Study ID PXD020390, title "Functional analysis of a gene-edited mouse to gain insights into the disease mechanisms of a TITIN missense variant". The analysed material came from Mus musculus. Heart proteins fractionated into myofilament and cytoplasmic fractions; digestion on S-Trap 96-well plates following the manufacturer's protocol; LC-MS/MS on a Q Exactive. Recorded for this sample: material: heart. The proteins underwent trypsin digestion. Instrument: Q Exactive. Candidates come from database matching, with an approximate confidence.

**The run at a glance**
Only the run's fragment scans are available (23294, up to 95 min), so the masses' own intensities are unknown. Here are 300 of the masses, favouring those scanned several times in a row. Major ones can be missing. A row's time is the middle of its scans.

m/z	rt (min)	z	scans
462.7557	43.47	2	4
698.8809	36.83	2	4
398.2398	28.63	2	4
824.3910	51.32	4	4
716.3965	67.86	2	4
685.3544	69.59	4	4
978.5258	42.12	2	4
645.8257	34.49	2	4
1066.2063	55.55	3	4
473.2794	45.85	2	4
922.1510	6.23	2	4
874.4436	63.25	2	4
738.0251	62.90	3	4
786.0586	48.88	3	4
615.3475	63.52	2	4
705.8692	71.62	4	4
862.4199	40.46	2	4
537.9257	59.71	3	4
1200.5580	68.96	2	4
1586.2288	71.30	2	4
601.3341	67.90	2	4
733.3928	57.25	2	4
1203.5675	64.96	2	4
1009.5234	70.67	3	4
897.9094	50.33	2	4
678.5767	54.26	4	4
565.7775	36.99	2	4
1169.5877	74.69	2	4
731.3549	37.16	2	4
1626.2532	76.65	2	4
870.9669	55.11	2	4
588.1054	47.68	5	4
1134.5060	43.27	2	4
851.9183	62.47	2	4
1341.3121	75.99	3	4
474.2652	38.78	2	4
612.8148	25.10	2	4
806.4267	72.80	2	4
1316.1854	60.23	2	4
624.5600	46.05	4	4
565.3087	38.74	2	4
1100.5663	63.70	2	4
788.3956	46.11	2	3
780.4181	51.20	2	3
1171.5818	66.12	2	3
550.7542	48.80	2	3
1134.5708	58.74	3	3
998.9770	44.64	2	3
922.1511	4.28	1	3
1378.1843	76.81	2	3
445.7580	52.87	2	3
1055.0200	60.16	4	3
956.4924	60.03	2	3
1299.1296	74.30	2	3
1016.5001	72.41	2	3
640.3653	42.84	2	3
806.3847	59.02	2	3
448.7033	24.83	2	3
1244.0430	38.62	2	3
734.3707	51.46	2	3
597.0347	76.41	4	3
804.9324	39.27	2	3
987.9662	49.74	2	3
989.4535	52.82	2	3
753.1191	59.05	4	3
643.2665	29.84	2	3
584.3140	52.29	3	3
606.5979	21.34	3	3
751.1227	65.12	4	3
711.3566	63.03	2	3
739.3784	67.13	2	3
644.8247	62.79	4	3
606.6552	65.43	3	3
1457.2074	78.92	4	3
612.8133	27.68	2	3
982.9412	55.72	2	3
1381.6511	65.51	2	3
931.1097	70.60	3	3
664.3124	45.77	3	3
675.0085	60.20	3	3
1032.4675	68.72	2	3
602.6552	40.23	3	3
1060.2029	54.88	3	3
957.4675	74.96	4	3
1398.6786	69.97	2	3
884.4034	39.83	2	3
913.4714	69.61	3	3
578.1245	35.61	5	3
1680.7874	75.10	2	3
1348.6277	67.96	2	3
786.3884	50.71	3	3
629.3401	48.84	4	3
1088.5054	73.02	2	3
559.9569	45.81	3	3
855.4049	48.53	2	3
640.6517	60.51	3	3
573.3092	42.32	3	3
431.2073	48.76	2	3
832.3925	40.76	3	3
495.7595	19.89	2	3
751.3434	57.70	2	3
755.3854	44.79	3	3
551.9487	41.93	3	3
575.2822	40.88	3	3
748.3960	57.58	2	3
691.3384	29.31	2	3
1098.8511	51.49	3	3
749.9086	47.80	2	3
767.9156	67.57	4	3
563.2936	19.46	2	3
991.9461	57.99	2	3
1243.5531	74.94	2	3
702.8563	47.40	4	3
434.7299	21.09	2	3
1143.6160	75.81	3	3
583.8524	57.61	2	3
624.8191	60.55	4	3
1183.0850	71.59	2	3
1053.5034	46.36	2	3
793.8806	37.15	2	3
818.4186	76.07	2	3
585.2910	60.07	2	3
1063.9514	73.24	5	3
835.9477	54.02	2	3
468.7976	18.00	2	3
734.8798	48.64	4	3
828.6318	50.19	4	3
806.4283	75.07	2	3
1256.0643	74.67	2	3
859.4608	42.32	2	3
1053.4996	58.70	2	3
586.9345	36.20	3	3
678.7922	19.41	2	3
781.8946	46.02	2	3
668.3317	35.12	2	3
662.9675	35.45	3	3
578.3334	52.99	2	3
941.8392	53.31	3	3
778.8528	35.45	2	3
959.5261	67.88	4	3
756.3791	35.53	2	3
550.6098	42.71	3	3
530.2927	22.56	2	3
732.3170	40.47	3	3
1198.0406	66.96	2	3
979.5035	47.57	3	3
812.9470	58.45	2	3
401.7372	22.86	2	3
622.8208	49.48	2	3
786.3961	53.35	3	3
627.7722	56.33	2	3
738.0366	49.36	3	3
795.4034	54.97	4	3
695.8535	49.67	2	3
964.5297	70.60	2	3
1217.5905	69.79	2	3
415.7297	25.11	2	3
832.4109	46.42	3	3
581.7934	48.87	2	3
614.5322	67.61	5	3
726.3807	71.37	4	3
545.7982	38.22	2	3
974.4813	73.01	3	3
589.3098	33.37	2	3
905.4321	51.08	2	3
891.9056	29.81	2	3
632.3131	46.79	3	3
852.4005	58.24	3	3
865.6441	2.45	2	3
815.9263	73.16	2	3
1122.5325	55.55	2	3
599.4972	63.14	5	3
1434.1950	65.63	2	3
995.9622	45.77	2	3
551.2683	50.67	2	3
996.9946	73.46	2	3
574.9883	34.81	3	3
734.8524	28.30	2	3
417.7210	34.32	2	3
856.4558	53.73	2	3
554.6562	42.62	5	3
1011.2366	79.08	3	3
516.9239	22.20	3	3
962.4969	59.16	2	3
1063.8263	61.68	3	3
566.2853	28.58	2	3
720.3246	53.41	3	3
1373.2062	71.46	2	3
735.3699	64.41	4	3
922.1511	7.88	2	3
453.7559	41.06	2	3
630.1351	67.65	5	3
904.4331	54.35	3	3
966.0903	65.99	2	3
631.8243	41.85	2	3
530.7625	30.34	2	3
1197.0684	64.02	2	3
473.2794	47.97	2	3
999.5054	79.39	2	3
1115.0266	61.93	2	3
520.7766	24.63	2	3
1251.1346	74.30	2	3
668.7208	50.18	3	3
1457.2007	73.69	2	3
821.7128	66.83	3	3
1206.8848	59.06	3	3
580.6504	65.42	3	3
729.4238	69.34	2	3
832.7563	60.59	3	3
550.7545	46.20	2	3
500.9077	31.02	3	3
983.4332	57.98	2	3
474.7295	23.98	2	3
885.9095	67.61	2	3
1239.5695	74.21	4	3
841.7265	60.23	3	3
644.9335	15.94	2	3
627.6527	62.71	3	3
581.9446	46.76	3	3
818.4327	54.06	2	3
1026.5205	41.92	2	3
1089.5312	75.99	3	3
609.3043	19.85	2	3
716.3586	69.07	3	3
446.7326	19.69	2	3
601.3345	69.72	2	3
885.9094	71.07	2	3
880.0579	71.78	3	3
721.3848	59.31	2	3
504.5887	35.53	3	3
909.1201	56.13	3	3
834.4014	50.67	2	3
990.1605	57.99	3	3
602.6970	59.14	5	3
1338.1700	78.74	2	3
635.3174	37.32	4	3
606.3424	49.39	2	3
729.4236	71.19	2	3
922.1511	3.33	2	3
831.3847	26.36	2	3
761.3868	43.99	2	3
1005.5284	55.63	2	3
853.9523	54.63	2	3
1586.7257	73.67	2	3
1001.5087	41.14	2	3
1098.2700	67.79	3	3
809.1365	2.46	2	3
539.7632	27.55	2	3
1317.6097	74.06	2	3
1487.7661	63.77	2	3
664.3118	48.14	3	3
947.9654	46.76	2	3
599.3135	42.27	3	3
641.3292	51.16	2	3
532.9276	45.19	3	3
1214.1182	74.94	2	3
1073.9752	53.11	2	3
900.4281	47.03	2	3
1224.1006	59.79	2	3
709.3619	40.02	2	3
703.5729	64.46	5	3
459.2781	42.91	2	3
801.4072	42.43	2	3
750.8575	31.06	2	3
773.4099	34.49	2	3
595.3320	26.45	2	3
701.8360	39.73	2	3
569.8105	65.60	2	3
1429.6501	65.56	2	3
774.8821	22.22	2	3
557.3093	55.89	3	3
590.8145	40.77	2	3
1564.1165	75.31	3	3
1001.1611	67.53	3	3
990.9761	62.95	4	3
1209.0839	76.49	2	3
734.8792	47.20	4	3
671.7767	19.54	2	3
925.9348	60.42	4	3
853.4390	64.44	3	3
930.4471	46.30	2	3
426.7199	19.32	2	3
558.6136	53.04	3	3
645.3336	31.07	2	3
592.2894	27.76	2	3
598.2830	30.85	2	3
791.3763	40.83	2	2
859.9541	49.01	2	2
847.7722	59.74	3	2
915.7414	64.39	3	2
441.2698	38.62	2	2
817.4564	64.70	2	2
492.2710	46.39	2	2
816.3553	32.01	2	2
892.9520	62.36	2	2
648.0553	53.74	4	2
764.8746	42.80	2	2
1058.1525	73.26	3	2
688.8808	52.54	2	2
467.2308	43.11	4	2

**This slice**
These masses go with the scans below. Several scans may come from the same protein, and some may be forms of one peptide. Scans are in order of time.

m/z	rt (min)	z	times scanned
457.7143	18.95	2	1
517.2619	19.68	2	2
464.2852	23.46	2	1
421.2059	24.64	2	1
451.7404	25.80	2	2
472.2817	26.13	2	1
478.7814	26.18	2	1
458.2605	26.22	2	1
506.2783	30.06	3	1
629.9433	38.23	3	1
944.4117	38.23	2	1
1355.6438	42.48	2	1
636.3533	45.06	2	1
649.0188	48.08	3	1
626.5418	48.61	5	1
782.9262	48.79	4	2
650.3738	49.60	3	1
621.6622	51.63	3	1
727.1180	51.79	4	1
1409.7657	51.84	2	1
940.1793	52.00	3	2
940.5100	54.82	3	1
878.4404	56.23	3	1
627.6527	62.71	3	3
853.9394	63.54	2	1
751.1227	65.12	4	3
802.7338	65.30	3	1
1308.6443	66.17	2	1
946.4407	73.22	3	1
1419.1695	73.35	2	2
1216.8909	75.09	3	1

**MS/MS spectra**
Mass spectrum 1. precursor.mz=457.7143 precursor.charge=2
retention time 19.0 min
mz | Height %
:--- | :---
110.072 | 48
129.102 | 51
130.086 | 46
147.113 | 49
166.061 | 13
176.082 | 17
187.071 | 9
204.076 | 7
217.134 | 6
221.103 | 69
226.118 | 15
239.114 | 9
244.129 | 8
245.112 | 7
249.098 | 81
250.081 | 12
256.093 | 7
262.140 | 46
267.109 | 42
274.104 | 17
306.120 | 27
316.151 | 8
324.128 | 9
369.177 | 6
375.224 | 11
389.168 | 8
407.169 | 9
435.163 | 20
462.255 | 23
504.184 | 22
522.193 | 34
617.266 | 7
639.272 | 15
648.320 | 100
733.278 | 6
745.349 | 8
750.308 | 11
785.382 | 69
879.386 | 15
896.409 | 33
Shortlist:
- EHGESLDK, probability 0.99
From: Titin (Ttn, A2ASS6)
Fragment ions: Imm-H (110.072), y1-H2O (129.102), y1-NH3 (130.086), y1 (147.113), internal GE (187.071), a2 (239.114), y2-H2O (244.129), y2-NH3 (245.112), b2-H2O (249.098), internal GES-H2O (256.093), y2 (262.140), b2 (267.109), internal GES (274.104), b3-H2O (306.120), y6-NH3(2+) (316.151), b3 (324.128), y3 (375.224), b4-H2O (435.163), y4 (462.255), b5-H2O (522.193), y6 (648.320), b7-H2O (750.308), y7 (785.382)

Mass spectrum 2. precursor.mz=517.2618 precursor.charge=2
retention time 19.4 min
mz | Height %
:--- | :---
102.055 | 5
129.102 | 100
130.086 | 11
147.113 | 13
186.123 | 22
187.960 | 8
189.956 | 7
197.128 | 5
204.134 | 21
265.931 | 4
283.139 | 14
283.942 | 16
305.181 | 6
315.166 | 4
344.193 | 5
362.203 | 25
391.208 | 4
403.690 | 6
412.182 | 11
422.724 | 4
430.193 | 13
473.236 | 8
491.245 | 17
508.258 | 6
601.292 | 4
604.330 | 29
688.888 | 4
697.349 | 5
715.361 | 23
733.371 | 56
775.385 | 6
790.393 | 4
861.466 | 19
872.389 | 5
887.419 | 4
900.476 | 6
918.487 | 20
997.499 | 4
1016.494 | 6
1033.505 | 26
Shortlist:
- DGKELEGTGK, probability 0.99
From: Titin (Ttn, A2ASS6)
Fragment ions: Imm-E (102.055), y1-H2O (129.102), y1-NH3 (130.086), y1 (147.113), y2-H2O (186.123), y2 (204.134), b3-H2O (283.139), y3 (305.181), internal GKE (315.166), y4-H2O (344.193), y4 (362.203), b4-H2O (412.182), y8-NH3(2+) (422.724), b4 (430.193), y5-H2O (473.236), y5 (491.245), p-H2O(2+) (508.258), y6 (604.330), y7-H2O (715.361), y7 (733.371), y8 (861.466), y9-H2O (900.476), y9 (918.487)

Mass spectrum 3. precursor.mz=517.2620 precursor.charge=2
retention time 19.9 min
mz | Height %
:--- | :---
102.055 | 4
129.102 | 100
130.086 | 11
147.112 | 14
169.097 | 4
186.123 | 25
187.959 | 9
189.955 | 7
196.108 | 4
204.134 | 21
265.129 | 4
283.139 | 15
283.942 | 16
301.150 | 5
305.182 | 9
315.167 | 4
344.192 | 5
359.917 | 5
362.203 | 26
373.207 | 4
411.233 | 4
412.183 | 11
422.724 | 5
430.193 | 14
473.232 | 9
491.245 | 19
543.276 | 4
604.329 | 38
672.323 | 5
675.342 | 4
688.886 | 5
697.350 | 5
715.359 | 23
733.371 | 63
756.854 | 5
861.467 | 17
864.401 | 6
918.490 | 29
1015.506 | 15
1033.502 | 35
The same precursor as scan 2 and at about the same time. The peaks in common include scan 2's y2, y3, y4, y5, y6, y7, y8 and y9.
Shortlist:
- DGKELEGTGK, probability 0.99
From: Titin (Ttn, A2ASS6)
Fragment ions: Imm-E (102.055), y1-H2O (129.102), y1-NH3 (130.086), y1 (147.112), y2-H2O (186.123), y2 (204.134), b3-H2O (283.139), b3 (301.150), y3 (305.182), internal GKE (315.167), y4-H2O (344.192), y4 (362.203), b4-H2O (412.183), y8-NH3(2+) (422.724), b4 (430.193), y5-H2O (473.232), y5 (491.245), b5 (543.276), y6 (604.329), b6 (672.323), y7-H2O (715.359), y7 (733.371), y8 (861.467), y9 (918.490)

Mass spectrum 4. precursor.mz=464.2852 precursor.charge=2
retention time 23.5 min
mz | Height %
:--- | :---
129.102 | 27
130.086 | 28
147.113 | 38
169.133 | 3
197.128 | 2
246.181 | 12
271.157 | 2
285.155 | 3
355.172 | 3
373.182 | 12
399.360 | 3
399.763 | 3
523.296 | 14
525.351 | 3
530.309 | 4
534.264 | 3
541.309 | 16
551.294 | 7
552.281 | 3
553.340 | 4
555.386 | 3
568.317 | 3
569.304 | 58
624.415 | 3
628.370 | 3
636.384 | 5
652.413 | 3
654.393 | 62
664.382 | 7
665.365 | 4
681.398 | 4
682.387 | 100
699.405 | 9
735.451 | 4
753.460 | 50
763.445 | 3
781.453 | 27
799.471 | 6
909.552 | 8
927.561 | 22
Shortlist:
- ESRPVIVK, probability 0.99
From: Titin (Ttn, A2ASS6)
Fragment ions: y1-H2O (129.102), y1-NH3 (130.086), y1 (147.113), internal PV-CO (169.133), internal PV (197.128), y2 (246.181), b5(2+) (285.155), b3-H2O (355.172), b3 (373.182), y7(2+) (399.763), a5 (541.309), b5-H2O (551.294), b5-NH3 (552.281), y5 (555.386), b5 (569.304), a6 (654.393), b6-H2O (664.382), b6-NH3 (665.365), b6 (682.387), a7 (753.460), b7-H2O (763.445), b7 (781.453), p (927.561)

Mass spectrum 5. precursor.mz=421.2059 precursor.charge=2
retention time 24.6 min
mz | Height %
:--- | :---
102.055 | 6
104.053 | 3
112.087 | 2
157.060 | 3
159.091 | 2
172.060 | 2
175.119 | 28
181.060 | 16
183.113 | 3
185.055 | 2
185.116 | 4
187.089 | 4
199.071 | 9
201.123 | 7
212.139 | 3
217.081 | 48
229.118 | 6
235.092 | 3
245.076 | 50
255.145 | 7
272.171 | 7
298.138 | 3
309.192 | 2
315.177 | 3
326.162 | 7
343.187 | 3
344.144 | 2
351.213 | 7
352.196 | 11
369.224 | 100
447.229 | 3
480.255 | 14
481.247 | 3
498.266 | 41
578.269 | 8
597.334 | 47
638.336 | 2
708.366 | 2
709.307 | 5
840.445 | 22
Shortlist:
- DEVEPPR, probability 0.99
From: Titin (Ttn, A2ASS6)
Fragment ions: Imm-E (102.055), Imm-R-NH3 (112.087), y1 (175.119), internal EV-CO (201.123), a2 (217.081), internal EV (229.118), b2 (245.076), y2-NH3 (255.145), y2 (272.171), b3 (344.144), y3-H2O (351.213), y3-NH3 (352.196), y3 (369.224), y4-H2O (480.255), y4 (498.266), y5 (597.334), y6-H2O (708.366)

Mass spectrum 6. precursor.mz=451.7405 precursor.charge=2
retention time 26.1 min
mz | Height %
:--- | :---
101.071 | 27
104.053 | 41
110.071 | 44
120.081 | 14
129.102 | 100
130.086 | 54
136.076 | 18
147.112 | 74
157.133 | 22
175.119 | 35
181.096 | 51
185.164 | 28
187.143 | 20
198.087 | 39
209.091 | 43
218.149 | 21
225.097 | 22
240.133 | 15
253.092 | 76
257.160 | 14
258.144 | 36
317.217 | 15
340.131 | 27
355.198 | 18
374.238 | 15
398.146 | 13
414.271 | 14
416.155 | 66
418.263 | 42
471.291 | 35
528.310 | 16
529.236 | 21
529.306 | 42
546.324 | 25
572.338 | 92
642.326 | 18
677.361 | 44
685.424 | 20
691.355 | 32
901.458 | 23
Shortlist:
- DHYIVQK, probability 0.90
From: Titin (Ttn, A2ASS6)
Fragment ions: Imm-Q (101.071), Imm-H (110.071), y1-H2O (129.102), y1-NH3 (130.086), Imm-Y (136.076), y1 (147.112), a2 (225.097), b2 (253.092), y2-H2O (257.160), y2-NH3 (258.144), y3 (374.238), b3-H2O (398.146), b3 (416.155), b4 (529.236)

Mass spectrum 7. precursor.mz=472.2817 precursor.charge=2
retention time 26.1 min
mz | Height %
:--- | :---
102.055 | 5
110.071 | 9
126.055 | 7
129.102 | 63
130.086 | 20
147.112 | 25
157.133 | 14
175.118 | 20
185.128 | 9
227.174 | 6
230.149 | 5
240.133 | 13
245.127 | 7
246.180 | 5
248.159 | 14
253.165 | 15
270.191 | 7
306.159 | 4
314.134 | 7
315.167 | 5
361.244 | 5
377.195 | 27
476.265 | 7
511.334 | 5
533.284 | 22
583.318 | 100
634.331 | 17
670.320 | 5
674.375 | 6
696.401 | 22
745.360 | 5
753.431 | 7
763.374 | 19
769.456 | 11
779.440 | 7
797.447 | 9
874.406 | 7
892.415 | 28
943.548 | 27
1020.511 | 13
Shortlist:
- LRPTDITK, probability 0.99
From: Titin (Ttn, A2ASS6)
Fragment ions: y1-H2O (129.102), y1-NH3 (130.086), y1 (147.112), y2-H2O (230.149), y2 (248.159), b2-NH3 (253.165), b2 (270.191), internal PTD (314.134), y3 (361.244), y4 (476.265), b5 (583.318), y6 (674.375), b6 (696.401), a7 (769.456), b7-H2O (779.440), b7 (797.447), p (943.548)

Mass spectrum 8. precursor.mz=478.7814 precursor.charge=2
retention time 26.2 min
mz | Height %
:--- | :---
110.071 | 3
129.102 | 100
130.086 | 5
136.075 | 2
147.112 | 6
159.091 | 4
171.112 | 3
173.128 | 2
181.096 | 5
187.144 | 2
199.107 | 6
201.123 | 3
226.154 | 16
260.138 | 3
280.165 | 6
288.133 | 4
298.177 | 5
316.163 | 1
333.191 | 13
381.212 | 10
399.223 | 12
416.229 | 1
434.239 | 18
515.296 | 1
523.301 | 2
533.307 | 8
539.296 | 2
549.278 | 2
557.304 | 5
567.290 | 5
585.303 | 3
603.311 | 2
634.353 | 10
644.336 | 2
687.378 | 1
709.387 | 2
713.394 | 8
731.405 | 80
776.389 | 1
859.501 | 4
Shortlist:
- PKPTVTWK, probability 0.99
From: Titin (Ttn, A2ASS6)
Fragment ions: y1-H2O (129.102), y1-NH3 (130.086), y1 (147.112), Imm-W (159.091), internal PT-CO (171.112), internal TV-CO (173.128), internal PT-H2O (181.096), internal PT (199.107), internal TV (201.123), b2 (226.154), internal TW-CO (260.138), internal PTV-H2O (280.165), internal TW (288.133), internal PTV (298.177), y2-NH3 (316.163), y2 (333.191), internal PTVT (399.223), y3-H2O (416.229), y3 (434.239), y4-H2O (515.296), y4 (533.307), internal PTVTW (585.303), y5 (634.353), y6-H2O (713.394), y6 (731.405), y7 (859.501)

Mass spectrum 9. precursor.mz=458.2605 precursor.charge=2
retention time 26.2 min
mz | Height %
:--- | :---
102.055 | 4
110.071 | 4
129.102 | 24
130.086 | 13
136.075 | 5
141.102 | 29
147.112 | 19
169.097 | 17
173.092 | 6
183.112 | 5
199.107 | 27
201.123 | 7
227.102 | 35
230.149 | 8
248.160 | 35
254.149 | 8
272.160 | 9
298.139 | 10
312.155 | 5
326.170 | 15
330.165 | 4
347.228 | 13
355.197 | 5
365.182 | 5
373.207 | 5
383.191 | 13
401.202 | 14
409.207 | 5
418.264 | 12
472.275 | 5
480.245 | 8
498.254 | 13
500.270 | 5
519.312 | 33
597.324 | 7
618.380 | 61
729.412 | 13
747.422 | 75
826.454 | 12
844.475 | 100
Shortlist:
- APEVTAVTK, probability 0.99
From: Titin (Ttn, A2ASS6)
Fragment ions: Imm-E (102.055), y1-H2O (129.102), y1-NH3 (130.086), a2 (141.102), y1 (147.112), b2 (169.097), internal TA (173.092), internal PE-CO (199.107), y4-NH3(2+) (201.123), internal PE (227.102), y2-H2O (230.149), y2 (248.160), internal VTA-H2O (254.149), internal VTA (272.160), b3 (298.139), internal EVT-H2O (312.155), internal PEV (326.170), internal EVT (330.165), y3 (347.228), internal TAVT (373.207), internal EVTA (401.202), y4 (418.264), b5-H2O (480.245), b5 (498.254), y5 (519.312), internal PEVTAV (597.324), y6 (618.380), y7-H2O (729.412), y7 (747.422), y8 (844.475)

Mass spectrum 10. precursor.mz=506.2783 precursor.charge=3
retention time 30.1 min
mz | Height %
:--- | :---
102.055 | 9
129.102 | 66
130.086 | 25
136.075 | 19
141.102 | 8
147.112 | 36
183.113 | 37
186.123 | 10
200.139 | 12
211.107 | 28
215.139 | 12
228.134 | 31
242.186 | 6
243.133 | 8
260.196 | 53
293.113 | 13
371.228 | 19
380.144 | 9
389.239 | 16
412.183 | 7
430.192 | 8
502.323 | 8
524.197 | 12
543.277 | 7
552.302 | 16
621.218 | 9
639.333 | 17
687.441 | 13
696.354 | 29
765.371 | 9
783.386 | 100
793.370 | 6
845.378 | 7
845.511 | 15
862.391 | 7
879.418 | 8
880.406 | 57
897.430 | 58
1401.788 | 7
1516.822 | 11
Compared with scan 3, the neutral mass is about 483.30 Da heavier. Recurring here: scan 3's b4, b5 and y1. Shifted by that mass: that scan's y2 to 687.441 (y6 here), y4 to 845.511 (y8 here), y9 to 1401.788 (y13 here).
Shortlist:
- DGKELEGTGKLEIK, probability 0.99
From: Titin (Ttn, A2ASS6)
Fragment ions: Imm-E (102.055), y1-H2O (129.102), y1-NH3 (130.086), y1 (147.112), y2-H2O (242.186), y2 (260.196), y3-H2O (371.228), y3 (389.239), b4-H2O (412.183), b4 (430.192), y4 (502.323), b5 (543.277), y6 (687.441), y8 (845.511), y13 (1401.788), p (1516.822)
Another precursor seems to contribute: LNSGSYELK (2+, m/z 505.76): b2 (228.134), y4 (552.302), y5 (639.333), y6 (696.354), y7 (783.386), y8 (897.430)

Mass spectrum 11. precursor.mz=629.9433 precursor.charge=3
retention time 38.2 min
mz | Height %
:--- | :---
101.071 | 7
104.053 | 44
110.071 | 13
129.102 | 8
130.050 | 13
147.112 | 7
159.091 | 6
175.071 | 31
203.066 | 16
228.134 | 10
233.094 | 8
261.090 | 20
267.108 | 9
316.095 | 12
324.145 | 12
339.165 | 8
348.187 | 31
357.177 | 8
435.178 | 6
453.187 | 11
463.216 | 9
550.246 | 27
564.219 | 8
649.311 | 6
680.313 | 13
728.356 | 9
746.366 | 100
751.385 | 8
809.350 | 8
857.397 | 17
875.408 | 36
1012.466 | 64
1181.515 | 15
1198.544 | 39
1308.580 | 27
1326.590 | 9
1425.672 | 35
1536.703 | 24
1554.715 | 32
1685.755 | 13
Shortlist:
- DSMEVQWHEPVSDGGSK, probability 0.99
From: Titin (Ttn, A2ASS6)
Fragment ions: Imm-Q (101.071), Imm-M (104.053), Imm-H (110.071), y1-H2O (129.102), y1 (147.112), Imm-W (159.091), a2 (175.071), b2 (203.066), internal VQ (228.134), internal ME-CO (233.094), internal ME (261.090), internal HE (267.108), b3-H2O (316.095), internal WH (324.145), internal EVQ-H2O (339.165), y4 (348.187), internal EVQ (357.177), internal WHE-H2O (435.178), internal WHE (453.187), y5 (463.216), y6 (550.246), y7 (649.311), y8-H2O (728.356), y8 (746.366), y9-H2O (857.397), y9 (875.408), y10 (1012.466), y11-NH3 (1181.515), y11 (1198.544), y13 (1425.672), y14-H2O (1536.703), y14 (1554.715), y15 (1685.755)

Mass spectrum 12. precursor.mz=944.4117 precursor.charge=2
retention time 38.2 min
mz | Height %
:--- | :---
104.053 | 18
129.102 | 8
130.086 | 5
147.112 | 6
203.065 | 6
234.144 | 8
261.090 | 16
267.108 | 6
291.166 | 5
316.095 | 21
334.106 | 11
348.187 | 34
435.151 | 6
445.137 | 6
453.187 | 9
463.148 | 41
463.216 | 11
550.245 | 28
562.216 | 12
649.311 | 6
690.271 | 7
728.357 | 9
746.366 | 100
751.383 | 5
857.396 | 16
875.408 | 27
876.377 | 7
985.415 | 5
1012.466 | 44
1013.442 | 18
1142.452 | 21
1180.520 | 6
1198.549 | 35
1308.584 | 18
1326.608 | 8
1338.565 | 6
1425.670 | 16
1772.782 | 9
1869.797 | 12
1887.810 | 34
The same neutral mass as scan 11, at another charge and at about the same time. Recurring here: scan 11's y5, y6, y7, y8, y9, y10, y11 and y13.
Shortlist:
- DSMEVQWHEPVSDGGSK, probability 0.99
From: Titin (Ttn, A2ASS6)
Fragment ions: Imm-M (104.053), y1-H2O (129.102), y1-NH3 (130.086), y1 (147.112), b2 (203.065), y2 (234.144), internal ME (261.090), internal HE (267.108), y3 (291.166), b3-H2O (316.095), b3 (334.106), y4 (348.187), a4 (435.151), b4-H2O (445.137), internal WHE (453.187), b4 (463.148), y5 (463.216), y6 (550.245), b5 (562.216), y7 (649.311), b6 (690.271), y8-H2O (728.357), y8 (746.366), y9-H2O (857.396), y9 (875.408), y10 (1012.466), b9 (1142.452), y11 (1198.549), y12-H2O (1308.584), y12 (1326.608), b11 (1338.565), y13 (1425.670), y16 (1772.782), p (1887.810)

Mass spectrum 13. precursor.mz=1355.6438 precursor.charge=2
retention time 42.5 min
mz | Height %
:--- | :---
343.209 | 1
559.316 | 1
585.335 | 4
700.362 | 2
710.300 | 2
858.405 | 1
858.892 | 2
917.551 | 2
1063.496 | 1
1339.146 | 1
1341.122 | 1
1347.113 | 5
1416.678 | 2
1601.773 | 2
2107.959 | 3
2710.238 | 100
Shortlist:
- NAAGAISPPSEPSDAITC[Carbamidomethyl]RDDLEAPR, probability 0.60
From: Titin (Ttn, A2ASS6), if the peptide is right
Fragment ions: y3 (343.209), y5 (585.335), y6 (700.362), y15(2+) (858.405), y12 (1416.678)

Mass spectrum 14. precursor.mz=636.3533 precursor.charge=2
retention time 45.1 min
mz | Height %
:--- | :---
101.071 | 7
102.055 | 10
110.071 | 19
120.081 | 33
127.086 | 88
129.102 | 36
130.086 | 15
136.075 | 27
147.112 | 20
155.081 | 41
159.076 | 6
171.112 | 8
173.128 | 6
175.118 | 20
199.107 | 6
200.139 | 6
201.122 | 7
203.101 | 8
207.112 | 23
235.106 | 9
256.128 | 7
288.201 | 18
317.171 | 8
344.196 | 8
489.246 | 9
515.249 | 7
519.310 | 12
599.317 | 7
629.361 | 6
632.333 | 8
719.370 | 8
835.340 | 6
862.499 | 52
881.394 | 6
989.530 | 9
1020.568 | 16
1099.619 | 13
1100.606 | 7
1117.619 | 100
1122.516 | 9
Shortlist:
- GPPGTPFVTLASK, probability 0.90
From: Titin (Ttn, A2ASS6)
Fragment ions: Imm-F (120.081), a2 (127.086), y1-H2O (129.102), y1-NH3 (130.086), y1 (147.112), b2 (155.081), internal GT (159.076), internal TP-CO (171.112), internal VT-CO (173.128), internal TP (199.107), internal VT (201.122), internal PGT (256.128), internal PFV (344.196), b6-H2O (489.246), y5 (519.310), internal PGTPFV (599.317), internal PFVTLA (629.361), y8 (862.499), y10 (1020.568), y11-H2O (1099.619), y11 (1117.619)

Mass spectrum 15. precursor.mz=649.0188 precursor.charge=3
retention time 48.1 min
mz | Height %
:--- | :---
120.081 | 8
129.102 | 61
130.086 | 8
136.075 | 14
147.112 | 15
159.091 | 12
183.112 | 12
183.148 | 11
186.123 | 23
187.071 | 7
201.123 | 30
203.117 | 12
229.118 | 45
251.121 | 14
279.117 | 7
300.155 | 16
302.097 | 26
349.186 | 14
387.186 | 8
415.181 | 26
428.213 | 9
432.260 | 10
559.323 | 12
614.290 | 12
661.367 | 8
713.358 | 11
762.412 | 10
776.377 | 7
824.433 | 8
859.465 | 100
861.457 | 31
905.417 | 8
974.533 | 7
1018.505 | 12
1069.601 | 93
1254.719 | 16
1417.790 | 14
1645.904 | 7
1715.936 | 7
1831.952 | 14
Shortlist:
- IDADIYGKPIPTTQWVK, probability 0.99
From: Titin (Ttn, A2ASS6)
Fragment ions: y1-H2O (129.102), y1-NH3 (130.086), Imm-Y (136.075), y1 (147.112), Imm-W (159.091), internal GK (186.123), internal DA (187.071), a2 (201.123), b2 (229.118), b3 (300.155), internal DAD (302.097), internal YGK (349.186), a4 (387.186), b4 (415.181), internal PTTQ (428.213), y3 (432.260), internal PTTQW (614.290), y5 (661.367), internal PTTQWV (713.358), y6 (762.412), y7 (859.465), y9 (1069.601), y11 (1254.719), y12 (1417.790), y14 (1645.904), y16 (1831.952)

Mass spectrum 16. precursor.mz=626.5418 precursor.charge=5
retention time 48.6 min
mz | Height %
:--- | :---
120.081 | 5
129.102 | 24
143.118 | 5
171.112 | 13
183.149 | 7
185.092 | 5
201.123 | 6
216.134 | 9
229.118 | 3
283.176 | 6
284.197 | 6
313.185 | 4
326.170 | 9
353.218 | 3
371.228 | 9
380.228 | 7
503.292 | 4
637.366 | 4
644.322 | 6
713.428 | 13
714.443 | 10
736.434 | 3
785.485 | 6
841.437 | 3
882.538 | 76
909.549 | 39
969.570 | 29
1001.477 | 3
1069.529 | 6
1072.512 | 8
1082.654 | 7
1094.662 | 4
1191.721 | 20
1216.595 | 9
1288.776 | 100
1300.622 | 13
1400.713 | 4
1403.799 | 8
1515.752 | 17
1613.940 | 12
Shortlist:
- SKPSKPSEPMFALDPIDPPGKPVPLNITR, probability 0.99
From: Titin (Ttn, A2ASS6)
Fragment ions: Imm-F (120.081), internal PS (185.092), internal LD-CO (201.123), b2 (216.134), internal LD (229.118), internal PGK (283.176), b3 (313.185), internal LDP (326.170), internal PPGK (380.228), y4 (503.292), b12(2+) (644.322), y6 (713.428), b8 (841.437), y8 (909.549), b10 (1069.529), y10 (1094.662), y11 (1191.721), b11 (1216.595), y12 (1288.776), b13 (1400.713), y13 (1403.799), b14 (1515.752), y15 (1613.940)

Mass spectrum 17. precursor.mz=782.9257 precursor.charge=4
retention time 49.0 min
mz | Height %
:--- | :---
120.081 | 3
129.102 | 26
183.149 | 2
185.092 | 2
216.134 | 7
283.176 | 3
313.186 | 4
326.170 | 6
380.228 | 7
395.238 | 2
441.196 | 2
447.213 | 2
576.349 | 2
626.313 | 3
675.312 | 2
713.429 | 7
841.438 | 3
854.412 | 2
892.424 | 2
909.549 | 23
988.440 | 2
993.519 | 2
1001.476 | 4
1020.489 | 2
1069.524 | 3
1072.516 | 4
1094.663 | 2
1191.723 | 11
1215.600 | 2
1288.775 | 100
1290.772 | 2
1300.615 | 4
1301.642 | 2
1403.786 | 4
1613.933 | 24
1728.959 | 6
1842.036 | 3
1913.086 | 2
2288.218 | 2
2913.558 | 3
Same neutral mass as scan 16, in a different charge state and at about the same time. The peaks in common include that scan's b10, y6, y8, y10, y11, y12, y13 and y15.
Shortlist:
- SKPSKPSEPMFALDPIDPPGKPVPLNITR, probability 0.99
From: Titin (Ttn, A2ASS6)
Fragment ions: Imm-F (120.081), internal PS (185.092), b2 (216.134), internal PGK (283.176), b3 (313.186), internal LDP (326.170), internal PPGK (380.228), internal DPID (441.196), internal PPGKPV (576.349), internal PSKPSE (626.313), internal PMFALD (675.312), y6 (713.429), b8 (841.438), y8 (909.549), b10 (1069.524), y10 (1094.663), y11 (1191.723), y12 (1288.775), y13 (1403.786), y15 (1613.933), y16 (1728.959), y17 (1842.036), y18 (1913.086), y21 (2288.218), y27 (2913.558)

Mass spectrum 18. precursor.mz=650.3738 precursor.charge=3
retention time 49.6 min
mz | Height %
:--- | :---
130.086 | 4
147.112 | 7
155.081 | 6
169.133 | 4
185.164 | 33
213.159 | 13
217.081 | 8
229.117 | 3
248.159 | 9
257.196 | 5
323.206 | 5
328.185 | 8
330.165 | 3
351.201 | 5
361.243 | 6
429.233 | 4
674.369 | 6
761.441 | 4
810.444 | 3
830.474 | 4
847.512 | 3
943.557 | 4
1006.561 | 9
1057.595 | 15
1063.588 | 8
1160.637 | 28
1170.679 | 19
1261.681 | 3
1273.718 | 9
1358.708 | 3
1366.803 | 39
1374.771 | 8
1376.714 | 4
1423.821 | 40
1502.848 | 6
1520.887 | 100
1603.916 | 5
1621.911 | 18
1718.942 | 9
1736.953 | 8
Relative to scan 7, the neutral mass is about 1005.55 Da heavier. Recurring here: that scan's y1, y2, y3 and y6.
Shortlist:
- VLDTPGPVLNLRPTDITK, probability 0.99
From: Titin (Ttn, A2ASS6)
Fragment ions: y1-NH3 (130.086), y1 (147.112), internal PG (155.081), a2 (185.164), b2 (213.159), internal DT (217.081), internal LD (229.117), y2 (248.159), b3 (328.185), internal LDT (330.165), internal PGPV (351.201), y3 (361.243), b4 (429.233), y6 (674.369), y7 (830.474), y8 (943.557), b10 (1006.561), y9 (1057.595), y10 (1170.679), y12 (1366.803), y13 (1423.821), y14 (1520.887), y15-H2O (1603.916), y15 (1621.911), y16-H2O (1718.942), y16 (1736.953)

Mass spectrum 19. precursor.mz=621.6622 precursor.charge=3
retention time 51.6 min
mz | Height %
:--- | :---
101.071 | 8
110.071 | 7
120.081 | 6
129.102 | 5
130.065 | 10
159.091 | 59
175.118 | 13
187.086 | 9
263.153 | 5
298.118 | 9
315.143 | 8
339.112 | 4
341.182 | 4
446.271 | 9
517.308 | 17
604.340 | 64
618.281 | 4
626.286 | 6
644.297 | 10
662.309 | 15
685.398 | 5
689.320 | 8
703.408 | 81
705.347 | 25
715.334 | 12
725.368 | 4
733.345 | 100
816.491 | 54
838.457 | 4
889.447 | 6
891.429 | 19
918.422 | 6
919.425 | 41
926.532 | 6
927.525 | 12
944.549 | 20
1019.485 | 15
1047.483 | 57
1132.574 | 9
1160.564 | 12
Shortlist:
- RDTSTTAWQIVSATVAR, probability 0.99
From: Titin (Ttn, A2ASS6)
Fragment ions: Imm-Q (101.071), Imm-W (159.091), y1 (175.118), internal WQ (315.143), y4 (446.271), y5 (517.308), y6 (604.340), b6-H2O (644.297), b6 (662.309), y7-H2O (685.398), y7 (703.408), a7 (705.347), b7-H2O (715.334), b7 (733.345), y8 (816.491), a8 (891.429), b8 (919.425), y9-H2O (926.532), y9-NH3 (927.525), y9 (944.549), a9 (1019.485), b9 (1047.483), a10 (1132.574), b10 (1160.564)

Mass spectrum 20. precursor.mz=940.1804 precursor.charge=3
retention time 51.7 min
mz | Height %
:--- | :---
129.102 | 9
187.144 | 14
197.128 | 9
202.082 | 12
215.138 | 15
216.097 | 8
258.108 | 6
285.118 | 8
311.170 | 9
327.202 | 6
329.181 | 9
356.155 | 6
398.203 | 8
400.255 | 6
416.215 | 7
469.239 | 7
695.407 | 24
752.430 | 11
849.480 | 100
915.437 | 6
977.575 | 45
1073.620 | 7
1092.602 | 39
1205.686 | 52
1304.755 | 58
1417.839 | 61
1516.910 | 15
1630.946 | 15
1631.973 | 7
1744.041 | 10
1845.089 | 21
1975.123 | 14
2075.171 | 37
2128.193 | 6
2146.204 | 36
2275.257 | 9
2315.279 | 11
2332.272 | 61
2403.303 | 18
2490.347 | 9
Shortlist:
- LTNSAGEATETLNVIVLDKPGPPTGPVK, probability 0.99
From: Titin (Ttn, A2ASS6)
Fragment ions: y1-H2O (129.102), a2 (187.144), b2-H2O (197.128), internal NS (202.082), b2 (215.138), internal TN (216.097), internal AGE (258.108), b3-H2O (311.170), internal LNV (327.202), b3 (329.181), b4-H2O (398.203), y4 (400.255), b4 (416.215), b5-H2O (469.239), y7 (695.407), y8 (752.430), y9 (849.480), y10 (977.575), y11 (1092.602), y12 (1205.686), y13 (1304.755), y14 (1417.839), y15 (1516.910), y16 (1630.946), y17 (1744.041), y18 (1845.089), y20 (2075.171), y21-H2O (2128.193), y21 (2146.204), y22 (2275.257), y23 (2332.272), y24 (2403.303), y25 (2490.347)

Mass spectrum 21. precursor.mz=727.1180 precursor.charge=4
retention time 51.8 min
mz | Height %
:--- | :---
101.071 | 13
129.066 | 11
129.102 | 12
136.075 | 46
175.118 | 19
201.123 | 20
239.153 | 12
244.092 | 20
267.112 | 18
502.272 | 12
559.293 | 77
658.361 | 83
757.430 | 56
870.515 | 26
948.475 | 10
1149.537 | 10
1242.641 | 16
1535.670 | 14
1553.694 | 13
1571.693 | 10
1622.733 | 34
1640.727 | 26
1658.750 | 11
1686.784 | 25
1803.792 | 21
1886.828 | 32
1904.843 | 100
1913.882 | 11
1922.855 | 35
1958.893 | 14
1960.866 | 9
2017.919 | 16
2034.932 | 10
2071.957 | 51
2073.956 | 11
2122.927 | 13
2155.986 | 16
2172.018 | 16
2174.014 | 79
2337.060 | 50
Shortlist:
- EHGESLDKASIESTSSYTLLVVGNVNR, probability 0.90
From: Titin (Ttn, A2ASS6)
Fragment ions: Imm-Y (136.075), y1 (175.118), internal SL (201.123), y4 (502.272), y5 (559.293), y6 (658.361), y7 (757.430), y8 (870.515), b15-H2O (1553.694), b16-H2O (1640.727), b16 (1658.750), b17-H2O (1803.792), b18-H2O (1904.843), b18 (1922.855), b19-H2O (2017.919)

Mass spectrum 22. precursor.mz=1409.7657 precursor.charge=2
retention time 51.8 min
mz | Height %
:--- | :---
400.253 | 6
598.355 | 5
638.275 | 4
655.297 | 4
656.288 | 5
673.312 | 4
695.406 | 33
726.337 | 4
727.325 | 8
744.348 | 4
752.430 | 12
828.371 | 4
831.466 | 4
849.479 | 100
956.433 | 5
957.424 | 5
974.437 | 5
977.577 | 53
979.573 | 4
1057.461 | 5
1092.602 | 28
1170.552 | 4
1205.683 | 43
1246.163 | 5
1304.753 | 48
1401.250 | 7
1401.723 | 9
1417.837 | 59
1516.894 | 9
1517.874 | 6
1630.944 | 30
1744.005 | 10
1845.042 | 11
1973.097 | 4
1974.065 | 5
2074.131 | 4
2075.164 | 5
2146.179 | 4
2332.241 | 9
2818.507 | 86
The same neutral mass as scan 20, in a different charge state and at about the same time. Shared peaks include that scan's y12, y13, y14, y15, y16, y20, y21 and y23.
Shortlist:
- LTNSAGEATETLNVIVLDKPGPPTGPVK, probability 0.99
From: Titin (Ttn, A2ASS6)
Fragment ions: y4 (400.253), y6 (598.355), b7-H2O (655.297), b7-NH3 (656.288), b7 (673.312), y7 (695.406), b8-H2O (726.337), b8-NH3 (727.325), b8 (744.348), y8 (752.430), b9-NH3 (828.371), y9-H2O (831.466), y9 (849.479), b10-H2O (956.433), b10-NH3 (957.424), b10 (974.437), y10 (977.577), b11-H2O (1057.461), y11 (1092.602), b12-H2O (1170.552), y12 (1205.683), y13 (1304.753), p-NH3(2+) (1401.250), y14 (1417.837), y15 (1516.894), y16 (1630.944), y20 (2075.164), y21 (2146.179), y23 (2332.241), p (2818.507)

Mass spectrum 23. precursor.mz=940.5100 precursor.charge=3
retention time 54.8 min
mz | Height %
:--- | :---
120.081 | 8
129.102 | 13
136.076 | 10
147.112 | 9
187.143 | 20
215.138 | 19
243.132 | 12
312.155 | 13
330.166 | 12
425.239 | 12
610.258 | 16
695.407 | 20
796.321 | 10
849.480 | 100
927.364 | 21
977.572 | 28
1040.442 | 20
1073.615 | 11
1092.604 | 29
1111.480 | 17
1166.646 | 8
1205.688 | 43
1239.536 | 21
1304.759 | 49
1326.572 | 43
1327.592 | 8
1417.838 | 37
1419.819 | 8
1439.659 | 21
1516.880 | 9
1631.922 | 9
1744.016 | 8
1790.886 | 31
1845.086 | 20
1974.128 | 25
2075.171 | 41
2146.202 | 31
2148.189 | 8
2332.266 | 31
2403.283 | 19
Relative to scan 20, the neutral mass is about 0.99 Da heavier. Shared peaks include that scan's y14, y15, y17, y18, y20, y21, y23 and y24. Moved by the same mass: scan 20's b3 to 330.166.
Shortlist:
- LTN[Deamidated]SAGEATETLNVIVLDKPGPPTGPVK, probability 0.90
- LTNSAGEATETLNVIVLDKPGPPTGPVK as its M+1 isotope, probability 0.05
The extra dalton could be deamidation or an isotope peak.
From: Titin (Ttn, A2ASS6)
Fragment ions, assuming the first: y1-H2O (129.102), y1 (147.112), a2 (187.143), b2 (215.138), b3-H2O (312.155), b3 (330.166), y9(2+) (425.239), y7 (695.407), y9 (849.480), y10 (977.572), y21(2+) (1073.615), y11 (1092.604), y23(2+) (1166.646), y12 (1205.688), y13 (1304.759), y14 (1417.838), y15 (1516.880), y17 (1744.016), y18 (1845.086), y19 (1974.128), y20 (2075.171), y21 (2146.202), y23 (2332.266), y24 (2403.283)

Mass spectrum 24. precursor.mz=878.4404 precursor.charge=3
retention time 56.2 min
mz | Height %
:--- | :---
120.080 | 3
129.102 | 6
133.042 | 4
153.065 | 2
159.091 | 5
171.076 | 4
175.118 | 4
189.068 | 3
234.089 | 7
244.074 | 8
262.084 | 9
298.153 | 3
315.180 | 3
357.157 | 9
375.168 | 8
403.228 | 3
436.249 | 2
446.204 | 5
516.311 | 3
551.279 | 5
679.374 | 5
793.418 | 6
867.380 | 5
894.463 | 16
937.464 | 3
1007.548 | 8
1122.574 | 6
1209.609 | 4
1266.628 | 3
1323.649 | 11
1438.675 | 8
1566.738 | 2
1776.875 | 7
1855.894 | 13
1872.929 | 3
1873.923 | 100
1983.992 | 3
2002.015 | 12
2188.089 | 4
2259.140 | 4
Shortlist:
- C[Carbamidomethyl]TLAWKPPLQDGGSDITNYIVER, probability 0.99
From: Titin (Ttn, A2ASS6)
Fragment ions: a1 (133.042), Imm-W (159.091), y1 (175.118), a2 (234.089), b2-H2O (244.074), b2 (262.084), internal WK (315.180), b3-H2O (357.157), b3 (375.168), y3 (403.228), b4 (446.204), y4 (516.311), internal PPLQD (551.279), y5 (679.374), y6 (793.418), y7 (894.463), y17(2+) (937.464), y8 (1007.548), y9 (1122.574), y10 (1209.609), y11 (1266.628), y12 (1323.649), y13 (1438.675), y14 (1566.738), y16 (1776.875), y17 (1873.923), y18-H2O (1983.992), y18 (2002.015), y19 (2188.089), y20 (2259.140)

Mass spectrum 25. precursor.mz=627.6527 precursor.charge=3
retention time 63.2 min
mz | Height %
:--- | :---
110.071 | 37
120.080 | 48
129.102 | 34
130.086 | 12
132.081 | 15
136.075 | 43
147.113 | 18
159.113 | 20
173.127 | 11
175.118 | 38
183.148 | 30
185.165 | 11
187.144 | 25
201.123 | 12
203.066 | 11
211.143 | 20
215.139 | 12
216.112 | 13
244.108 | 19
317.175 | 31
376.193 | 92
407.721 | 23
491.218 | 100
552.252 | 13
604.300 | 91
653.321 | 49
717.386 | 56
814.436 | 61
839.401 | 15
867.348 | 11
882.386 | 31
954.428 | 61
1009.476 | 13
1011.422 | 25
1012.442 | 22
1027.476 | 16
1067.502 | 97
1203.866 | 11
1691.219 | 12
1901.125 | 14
Shortlist:
- DSVTLHWDLPLIDGGSR, probability 0.99
From: Titin (Ttn, A2ASS6)
Fragment ions: Imm-H (110.071), internal VT-CO (173.127), y1 (175.118), internal LP-CO (183.148), internal TL-CO (187.144), internal VT (201.123), b2 (203.066), internal LP (211.143), internal TL (215.139), y4 (376.193), y8(2+) (407.721), y5 (491.218), internal LHWD (552.252), y6 (604.300), b6 (653.321), y7 (717.386), y8 (814.436), b7 (839.401), b8 (954.428), b9 (1067.502)

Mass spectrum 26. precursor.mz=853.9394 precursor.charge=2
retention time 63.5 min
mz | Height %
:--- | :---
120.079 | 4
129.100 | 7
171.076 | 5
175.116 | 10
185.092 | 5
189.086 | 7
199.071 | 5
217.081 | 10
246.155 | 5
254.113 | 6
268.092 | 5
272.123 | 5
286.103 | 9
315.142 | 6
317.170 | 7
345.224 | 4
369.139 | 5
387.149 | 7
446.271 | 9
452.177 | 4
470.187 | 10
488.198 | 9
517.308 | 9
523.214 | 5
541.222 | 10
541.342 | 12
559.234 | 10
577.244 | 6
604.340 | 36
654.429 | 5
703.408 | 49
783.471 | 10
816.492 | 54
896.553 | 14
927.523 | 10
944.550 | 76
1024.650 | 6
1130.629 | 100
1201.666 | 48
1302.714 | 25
Relative to scan 19, the neutral mass is about 156.10 Da lighter. The peaks in common include scan 19's y1, y4, y5, y6, y7, y8 and y9. Shifted by that mass: scan 19's b7 to 577.244 (b6 here).
Shortlist:
- DTSTTAWQIVSATVAR, probability 0.99
From: Titin (Ttn, A2ASS6)
Fragment ions: y1 (175.116), a2 (189.086), b2-H2O (199.071), b2 (217.081), y2 (246.155), b3-H2O (286.103), internal WQ (315.142), y3 (345.224), b4-H2O (387.149), y4 (446.271), b5-H2O (488.198), y5 (517.308), b6-H2O (559.234), b6 (577.244), y6 (604.340), y7 (703.408), y8 (816.492), y9-NH3 (927.523), y9 (944.550), y10 (1130.629), y11 (1201.666), y12 (1302.714)

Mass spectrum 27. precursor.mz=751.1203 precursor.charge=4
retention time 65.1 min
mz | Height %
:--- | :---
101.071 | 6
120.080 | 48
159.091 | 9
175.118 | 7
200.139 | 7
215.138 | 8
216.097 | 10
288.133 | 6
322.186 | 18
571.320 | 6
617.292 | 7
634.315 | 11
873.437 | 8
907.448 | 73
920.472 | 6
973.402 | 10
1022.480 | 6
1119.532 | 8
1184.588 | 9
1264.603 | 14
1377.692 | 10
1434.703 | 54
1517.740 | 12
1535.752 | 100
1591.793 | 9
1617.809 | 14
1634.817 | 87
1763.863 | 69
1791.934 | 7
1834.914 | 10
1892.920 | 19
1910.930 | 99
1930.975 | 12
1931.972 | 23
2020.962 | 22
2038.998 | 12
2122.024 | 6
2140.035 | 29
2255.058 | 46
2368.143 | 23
Shortlist:
- ASFTNIIDTQFEVTGLLEDHRYEFR, probability 0.99
From: Titin (Ttn, A2ASS6)
Fragment ions: Imm-Q (101.071), Imm-F (120.080), y1 (175.118), internal TN (216.097), b3-H2O (288.133), y2 (322.186), b6-NH3 (617.292), b6 (634.315), y14-H2O(2+) (873.437), y6 (907.448), y7 (1022.480), y18-NH3(2+) (1119.532), y19(2+) (1184.588), y9 (1264.603), y10 (1377.692), y11 (1434.703), y12-H2O (1517.740), y12 (1535.752), y13-NH3 (1617.809), y13 (1634.817), y14 (1763.863), y15-H2O (1892.920), y15 (1910.930), y16-H2O (2020.962), y16 (2038.998), y17-H2O (2122.024), y17 (2140.035), y18 (2255.058), y19 (2368.143)

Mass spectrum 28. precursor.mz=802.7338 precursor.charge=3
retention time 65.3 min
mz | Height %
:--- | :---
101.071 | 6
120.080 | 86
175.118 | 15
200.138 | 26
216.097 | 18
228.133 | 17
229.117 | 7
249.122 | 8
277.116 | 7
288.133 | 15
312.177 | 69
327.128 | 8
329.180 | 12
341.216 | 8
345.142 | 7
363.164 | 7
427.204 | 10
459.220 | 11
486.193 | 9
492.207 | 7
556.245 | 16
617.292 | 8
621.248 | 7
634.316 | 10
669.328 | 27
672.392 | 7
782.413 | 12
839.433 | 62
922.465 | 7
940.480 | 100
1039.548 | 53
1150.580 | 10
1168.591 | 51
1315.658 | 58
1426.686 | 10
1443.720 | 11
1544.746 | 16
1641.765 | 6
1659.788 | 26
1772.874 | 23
Against scan 27, the neutral mass is about 595.27 Da lighter. Shared peaks include that scan's b6 and y1. Shifted by that mass: scan 27's y6 to 312.177 (y2 here), y7 to 427.204 (y3 here), y9 to 669.328 (y5 here), y10 to 782.413 (y6 here), y11 to 839.433 (y7 here).
Shortlist:
- ASFTNIIDTQFEVTGLLEDHR, probability 0.99
From: Titin (Ttn, A2ASS6)
Fragment ions: Imm-Q (101.071), Imm-F (120.080), y1 (175.118), internal NI-CO (200.138), internal TN (216.097), internal NI (228.133), internal ID (229.117), internal FT (249.122), internal FE (277.116), b3-H2O (288.133), y2 (312.177), internal DTQ-H2O (327.128), internal TNI (329.180), internal NII (341.216), internal DTQ (345.142), internal FTN (363.164), y3 (427.204), internal DTQF (492.207), y4 (556.245), b6-NH3 (617.292), b6 (634.316), y5 (669.328), y6 (782.413), y7 (839.433), y8-H2O (922.465), y8 (940.480), y9 (1039.548), y10-H2O (1150.580), y10 (1168.591), y11 (1315.658), y12-NH3 (1426.686), y12 (1443.720), y14-H2O (1641.765), y14 (1659.788), y15 (1772.874)

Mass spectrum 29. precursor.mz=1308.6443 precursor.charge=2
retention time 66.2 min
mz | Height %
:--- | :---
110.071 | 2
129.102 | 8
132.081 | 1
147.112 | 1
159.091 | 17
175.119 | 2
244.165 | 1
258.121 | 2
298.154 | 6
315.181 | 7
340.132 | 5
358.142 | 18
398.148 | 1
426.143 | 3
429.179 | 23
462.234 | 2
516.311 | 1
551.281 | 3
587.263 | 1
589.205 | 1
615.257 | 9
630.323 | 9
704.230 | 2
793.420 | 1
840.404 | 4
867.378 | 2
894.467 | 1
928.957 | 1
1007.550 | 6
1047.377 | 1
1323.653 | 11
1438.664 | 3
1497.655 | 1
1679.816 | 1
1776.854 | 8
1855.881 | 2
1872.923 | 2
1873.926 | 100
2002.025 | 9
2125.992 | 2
Relative to scan 24, the neutral mass is about 17.03 Da lighter. Recurring here: that scan's y4, y6, y7, y8, y12, y13, y17 and y18. Moved by the same mass: scan 24's b3 to 358.142, b4 to 429.179.
Shortlist:
- C[Pyro-carbamidomethyl]TLAWKPPLQDGGSDITNYIVER, probability 0.70
From: Titin (Ttn, A2ASS6), if the peptide is right
Fragment ions: Imm-W (159.091), y1 (175.119), internal AW (258.121), internal WK (315.181), b3-H2O (340.132), b3 (358.142), b4 (429.179), y4 (516.311), internal PPLQD (551.281), a5 (587.263), b5 (615.257), y6 (793.420), b7 (840.404), y7 (894.467), y17-NH3(2+) (928.957), y8 (1007.550), y12 (1323.653), y13 (1438.664), y15 (1679.816), y17 (1873.926), y18 (2002.025)

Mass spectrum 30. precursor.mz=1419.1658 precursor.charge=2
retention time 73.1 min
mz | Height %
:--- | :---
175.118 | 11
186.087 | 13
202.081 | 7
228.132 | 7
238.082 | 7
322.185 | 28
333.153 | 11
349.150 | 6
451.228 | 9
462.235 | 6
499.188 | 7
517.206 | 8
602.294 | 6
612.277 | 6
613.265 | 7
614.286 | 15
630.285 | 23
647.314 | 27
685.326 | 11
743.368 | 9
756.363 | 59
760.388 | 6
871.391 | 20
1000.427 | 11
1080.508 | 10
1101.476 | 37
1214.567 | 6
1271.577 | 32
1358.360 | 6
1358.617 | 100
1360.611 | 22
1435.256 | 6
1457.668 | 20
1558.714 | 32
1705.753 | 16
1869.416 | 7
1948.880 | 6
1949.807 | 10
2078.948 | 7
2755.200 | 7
Shortlist:
- ANFSNILENEFTVSGLTEDAAYEFR, probability 0.99
From: Titin (Ttn, A2ASS6)
Fragment ions: y1 (175.118), b2 (186.087), internal SN (202.081), internal NI (228.132), y2 (322.185), b3 (333.153), internal NFS (349.150), y3 (451.228), internal FSNI (462.235), b5-NH3 (517.206), y4 (614.286), b6-NH3 (630.285), b6 (647.314), y5 (685.326), b7-NH3 (743.368), y6 (756.363), b7 (760.388), y7 (871.391), y8 (1000.427), y9 (1101.476), y10 (1214.567), y11 (1271.577), y12 (1358.617), y13 (1457.668), y14 (1558.714), y17 (1948.880)

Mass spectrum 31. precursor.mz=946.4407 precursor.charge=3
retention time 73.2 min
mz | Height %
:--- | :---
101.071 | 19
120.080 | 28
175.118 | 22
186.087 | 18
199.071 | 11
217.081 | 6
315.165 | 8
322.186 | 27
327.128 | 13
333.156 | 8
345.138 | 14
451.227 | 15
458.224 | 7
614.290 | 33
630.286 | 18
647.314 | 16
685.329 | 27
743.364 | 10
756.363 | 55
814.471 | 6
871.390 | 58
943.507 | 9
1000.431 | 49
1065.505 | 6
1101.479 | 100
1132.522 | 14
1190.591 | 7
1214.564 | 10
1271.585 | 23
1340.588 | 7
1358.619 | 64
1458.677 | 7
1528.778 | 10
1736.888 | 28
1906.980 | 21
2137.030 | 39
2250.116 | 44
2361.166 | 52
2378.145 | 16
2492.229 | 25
The same neutral mass as scan 30, at another charge and at about the same time. The peaks in common include that scan's y5, y6, y7, y8, y9, y10, y11 and y12.
Shortlist:
- ANFSNILENEFTVSGLTEDAAYEFR, probability 0.90
From: Titin (Ttn, A2ASS6)
Fragment ions: Imm-F (120.080), y1 (175.118), b2 (186.087), internal SNI (315.165), y2 (322.186), b3 (333.156), y3 (451.227), y4 (614.290), b6-NH3 (630.286), b6 (647.314), y5 (685.329), b7-NH3 (743.364), y6 (756.363), y7 (871.390), y8 (1000.431), y9 (1101.479), b10 (1132.522), y10 (1214.564), y11 (1271.585), y12 (1358.619)

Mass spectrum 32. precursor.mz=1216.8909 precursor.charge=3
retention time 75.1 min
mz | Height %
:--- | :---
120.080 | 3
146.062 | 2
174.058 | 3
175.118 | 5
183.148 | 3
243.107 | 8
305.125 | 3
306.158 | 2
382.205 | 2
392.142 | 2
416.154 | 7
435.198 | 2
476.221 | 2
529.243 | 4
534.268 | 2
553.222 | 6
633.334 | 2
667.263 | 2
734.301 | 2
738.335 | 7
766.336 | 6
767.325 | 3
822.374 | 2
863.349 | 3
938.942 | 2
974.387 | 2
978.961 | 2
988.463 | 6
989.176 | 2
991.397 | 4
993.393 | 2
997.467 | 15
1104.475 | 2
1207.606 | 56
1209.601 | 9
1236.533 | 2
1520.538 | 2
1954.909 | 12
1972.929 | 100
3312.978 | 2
Shortlist:
- FDEVSSDFVTFSWEPPENDGGVPISNYVVEMR, probability 0.90
From: Titin (Ttn, A2ASS6)
Fragment ions: Imm-F (120.080), y1 (175.118), y2 (306.158), b3 (392.142), y3 (435.198), y4 (534.268), internal PPEND (553.222), y5 (633.334), y8 (997.467), y10 (1207.606), y18-H2O (1954.909), y18 (1972.929)

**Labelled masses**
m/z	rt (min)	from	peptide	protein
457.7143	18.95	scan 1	EHGESLDK	Ttn
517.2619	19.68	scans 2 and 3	DGKELEGTGK	Ttn
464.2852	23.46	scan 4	ESRPVIVK	Ttn
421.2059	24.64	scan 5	DEVEPPR	Ttn
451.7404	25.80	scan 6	DHYIVQK	Ttn
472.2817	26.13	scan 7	LRPTDITK	Ttn
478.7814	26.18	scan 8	PKPTVTWK	Ttn
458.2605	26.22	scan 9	APEVTAVTK	Ttn
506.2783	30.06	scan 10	DGKELEGTGKLEIK	Ttn
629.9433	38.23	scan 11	DSMEVQWHEPVSDGGSK	Ttn
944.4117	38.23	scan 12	DSMEVQWHEPVSDGGSK	Ttn
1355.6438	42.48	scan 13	NAAGAISPPSEPSDAITC[Carbamidomethyl]RDDLEAPR (uncertain)	Ttn, if the peptide is right
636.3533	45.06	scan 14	GPPGTPFVTLASK	Ttn
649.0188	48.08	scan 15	IDADIYGKPIPTTQWVK	Ttn
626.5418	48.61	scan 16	SKPSKPSEPMFALDPIDPPGKPVPLNITR	Ttn
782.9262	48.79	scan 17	SKPSKPSEPMFALDPIDPPGKPVPLNITR	Ttn
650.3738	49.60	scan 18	VLDTPGPVLNLRPTDITK	Ttn
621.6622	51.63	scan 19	RDTSTTAWQIVSATVAR	Ttn
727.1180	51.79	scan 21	EHGESLDKASIESTSSYTLLVVGNVNR	Ttn
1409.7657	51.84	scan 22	LTNSAGEATETLNVIVLDKPGPPTGPVK	Ttn
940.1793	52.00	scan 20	LTNSAGEATETLNVIVLDKPGPPTGPVK	Ttn
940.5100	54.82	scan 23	LTN[Deamidated]SAGEATETLNVIVLDKPGPPTGPVK	Ttn
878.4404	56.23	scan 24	C[Carbamidomethyl]TLAWKPPLQDGGSDITNYIVER	Ttn
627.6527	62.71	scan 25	DSVTLHWDLPLIDGGSR	Ttn
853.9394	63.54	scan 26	DTSTTAWQIVSATVAR	Ttn
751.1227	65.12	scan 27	ASFTNIIDTQFEVTGLLEDHRYEFR	Ttn
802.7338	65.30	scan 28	ASFTNIIDTQFEVTGLLEDHR	Ttn
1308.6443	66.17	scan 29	C[Pyro-carbamidomethyl]TLAWKPPLQDGGSDITNYIVER (uncertain)	Ttn, if the peptide is right
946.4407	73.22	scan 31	ANFSNILENEFTVSGLTEDAAYEFR	Ttn
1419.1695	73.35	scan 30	ANFSNILENEFTVSGLTEDAAYEFR	Ttn
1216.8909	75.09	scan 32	FDEVSSDFVTFSWEPPENDGGVPISNYVVEMR	Ttn

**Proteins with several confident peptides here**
- Scans 1, 2, 3, 4, 5, 6, 7, 8, 9, 10, 11, 12, 14, 15, 16, 17, 18, 19, 20, 21, 22, 23, 24, 25, 26, 27, 28, 30, 31 and 32: 24 peptides of Titin (Ttn, A2ASS6). These scans cover residues 22653-22687, 22839-22846, 22882-22889, 22957-22988, 23131-23159, 23195-23219, 23287-23300, 23377-23383, 23686-23712, 24011-24038, 24070-24086, 24131-24160, 24277-24301, 24325-24331, 24352-24368, 24443-24465 and 24531-24539 of its 35213 residues. Scans 13 and 29 may belong here too.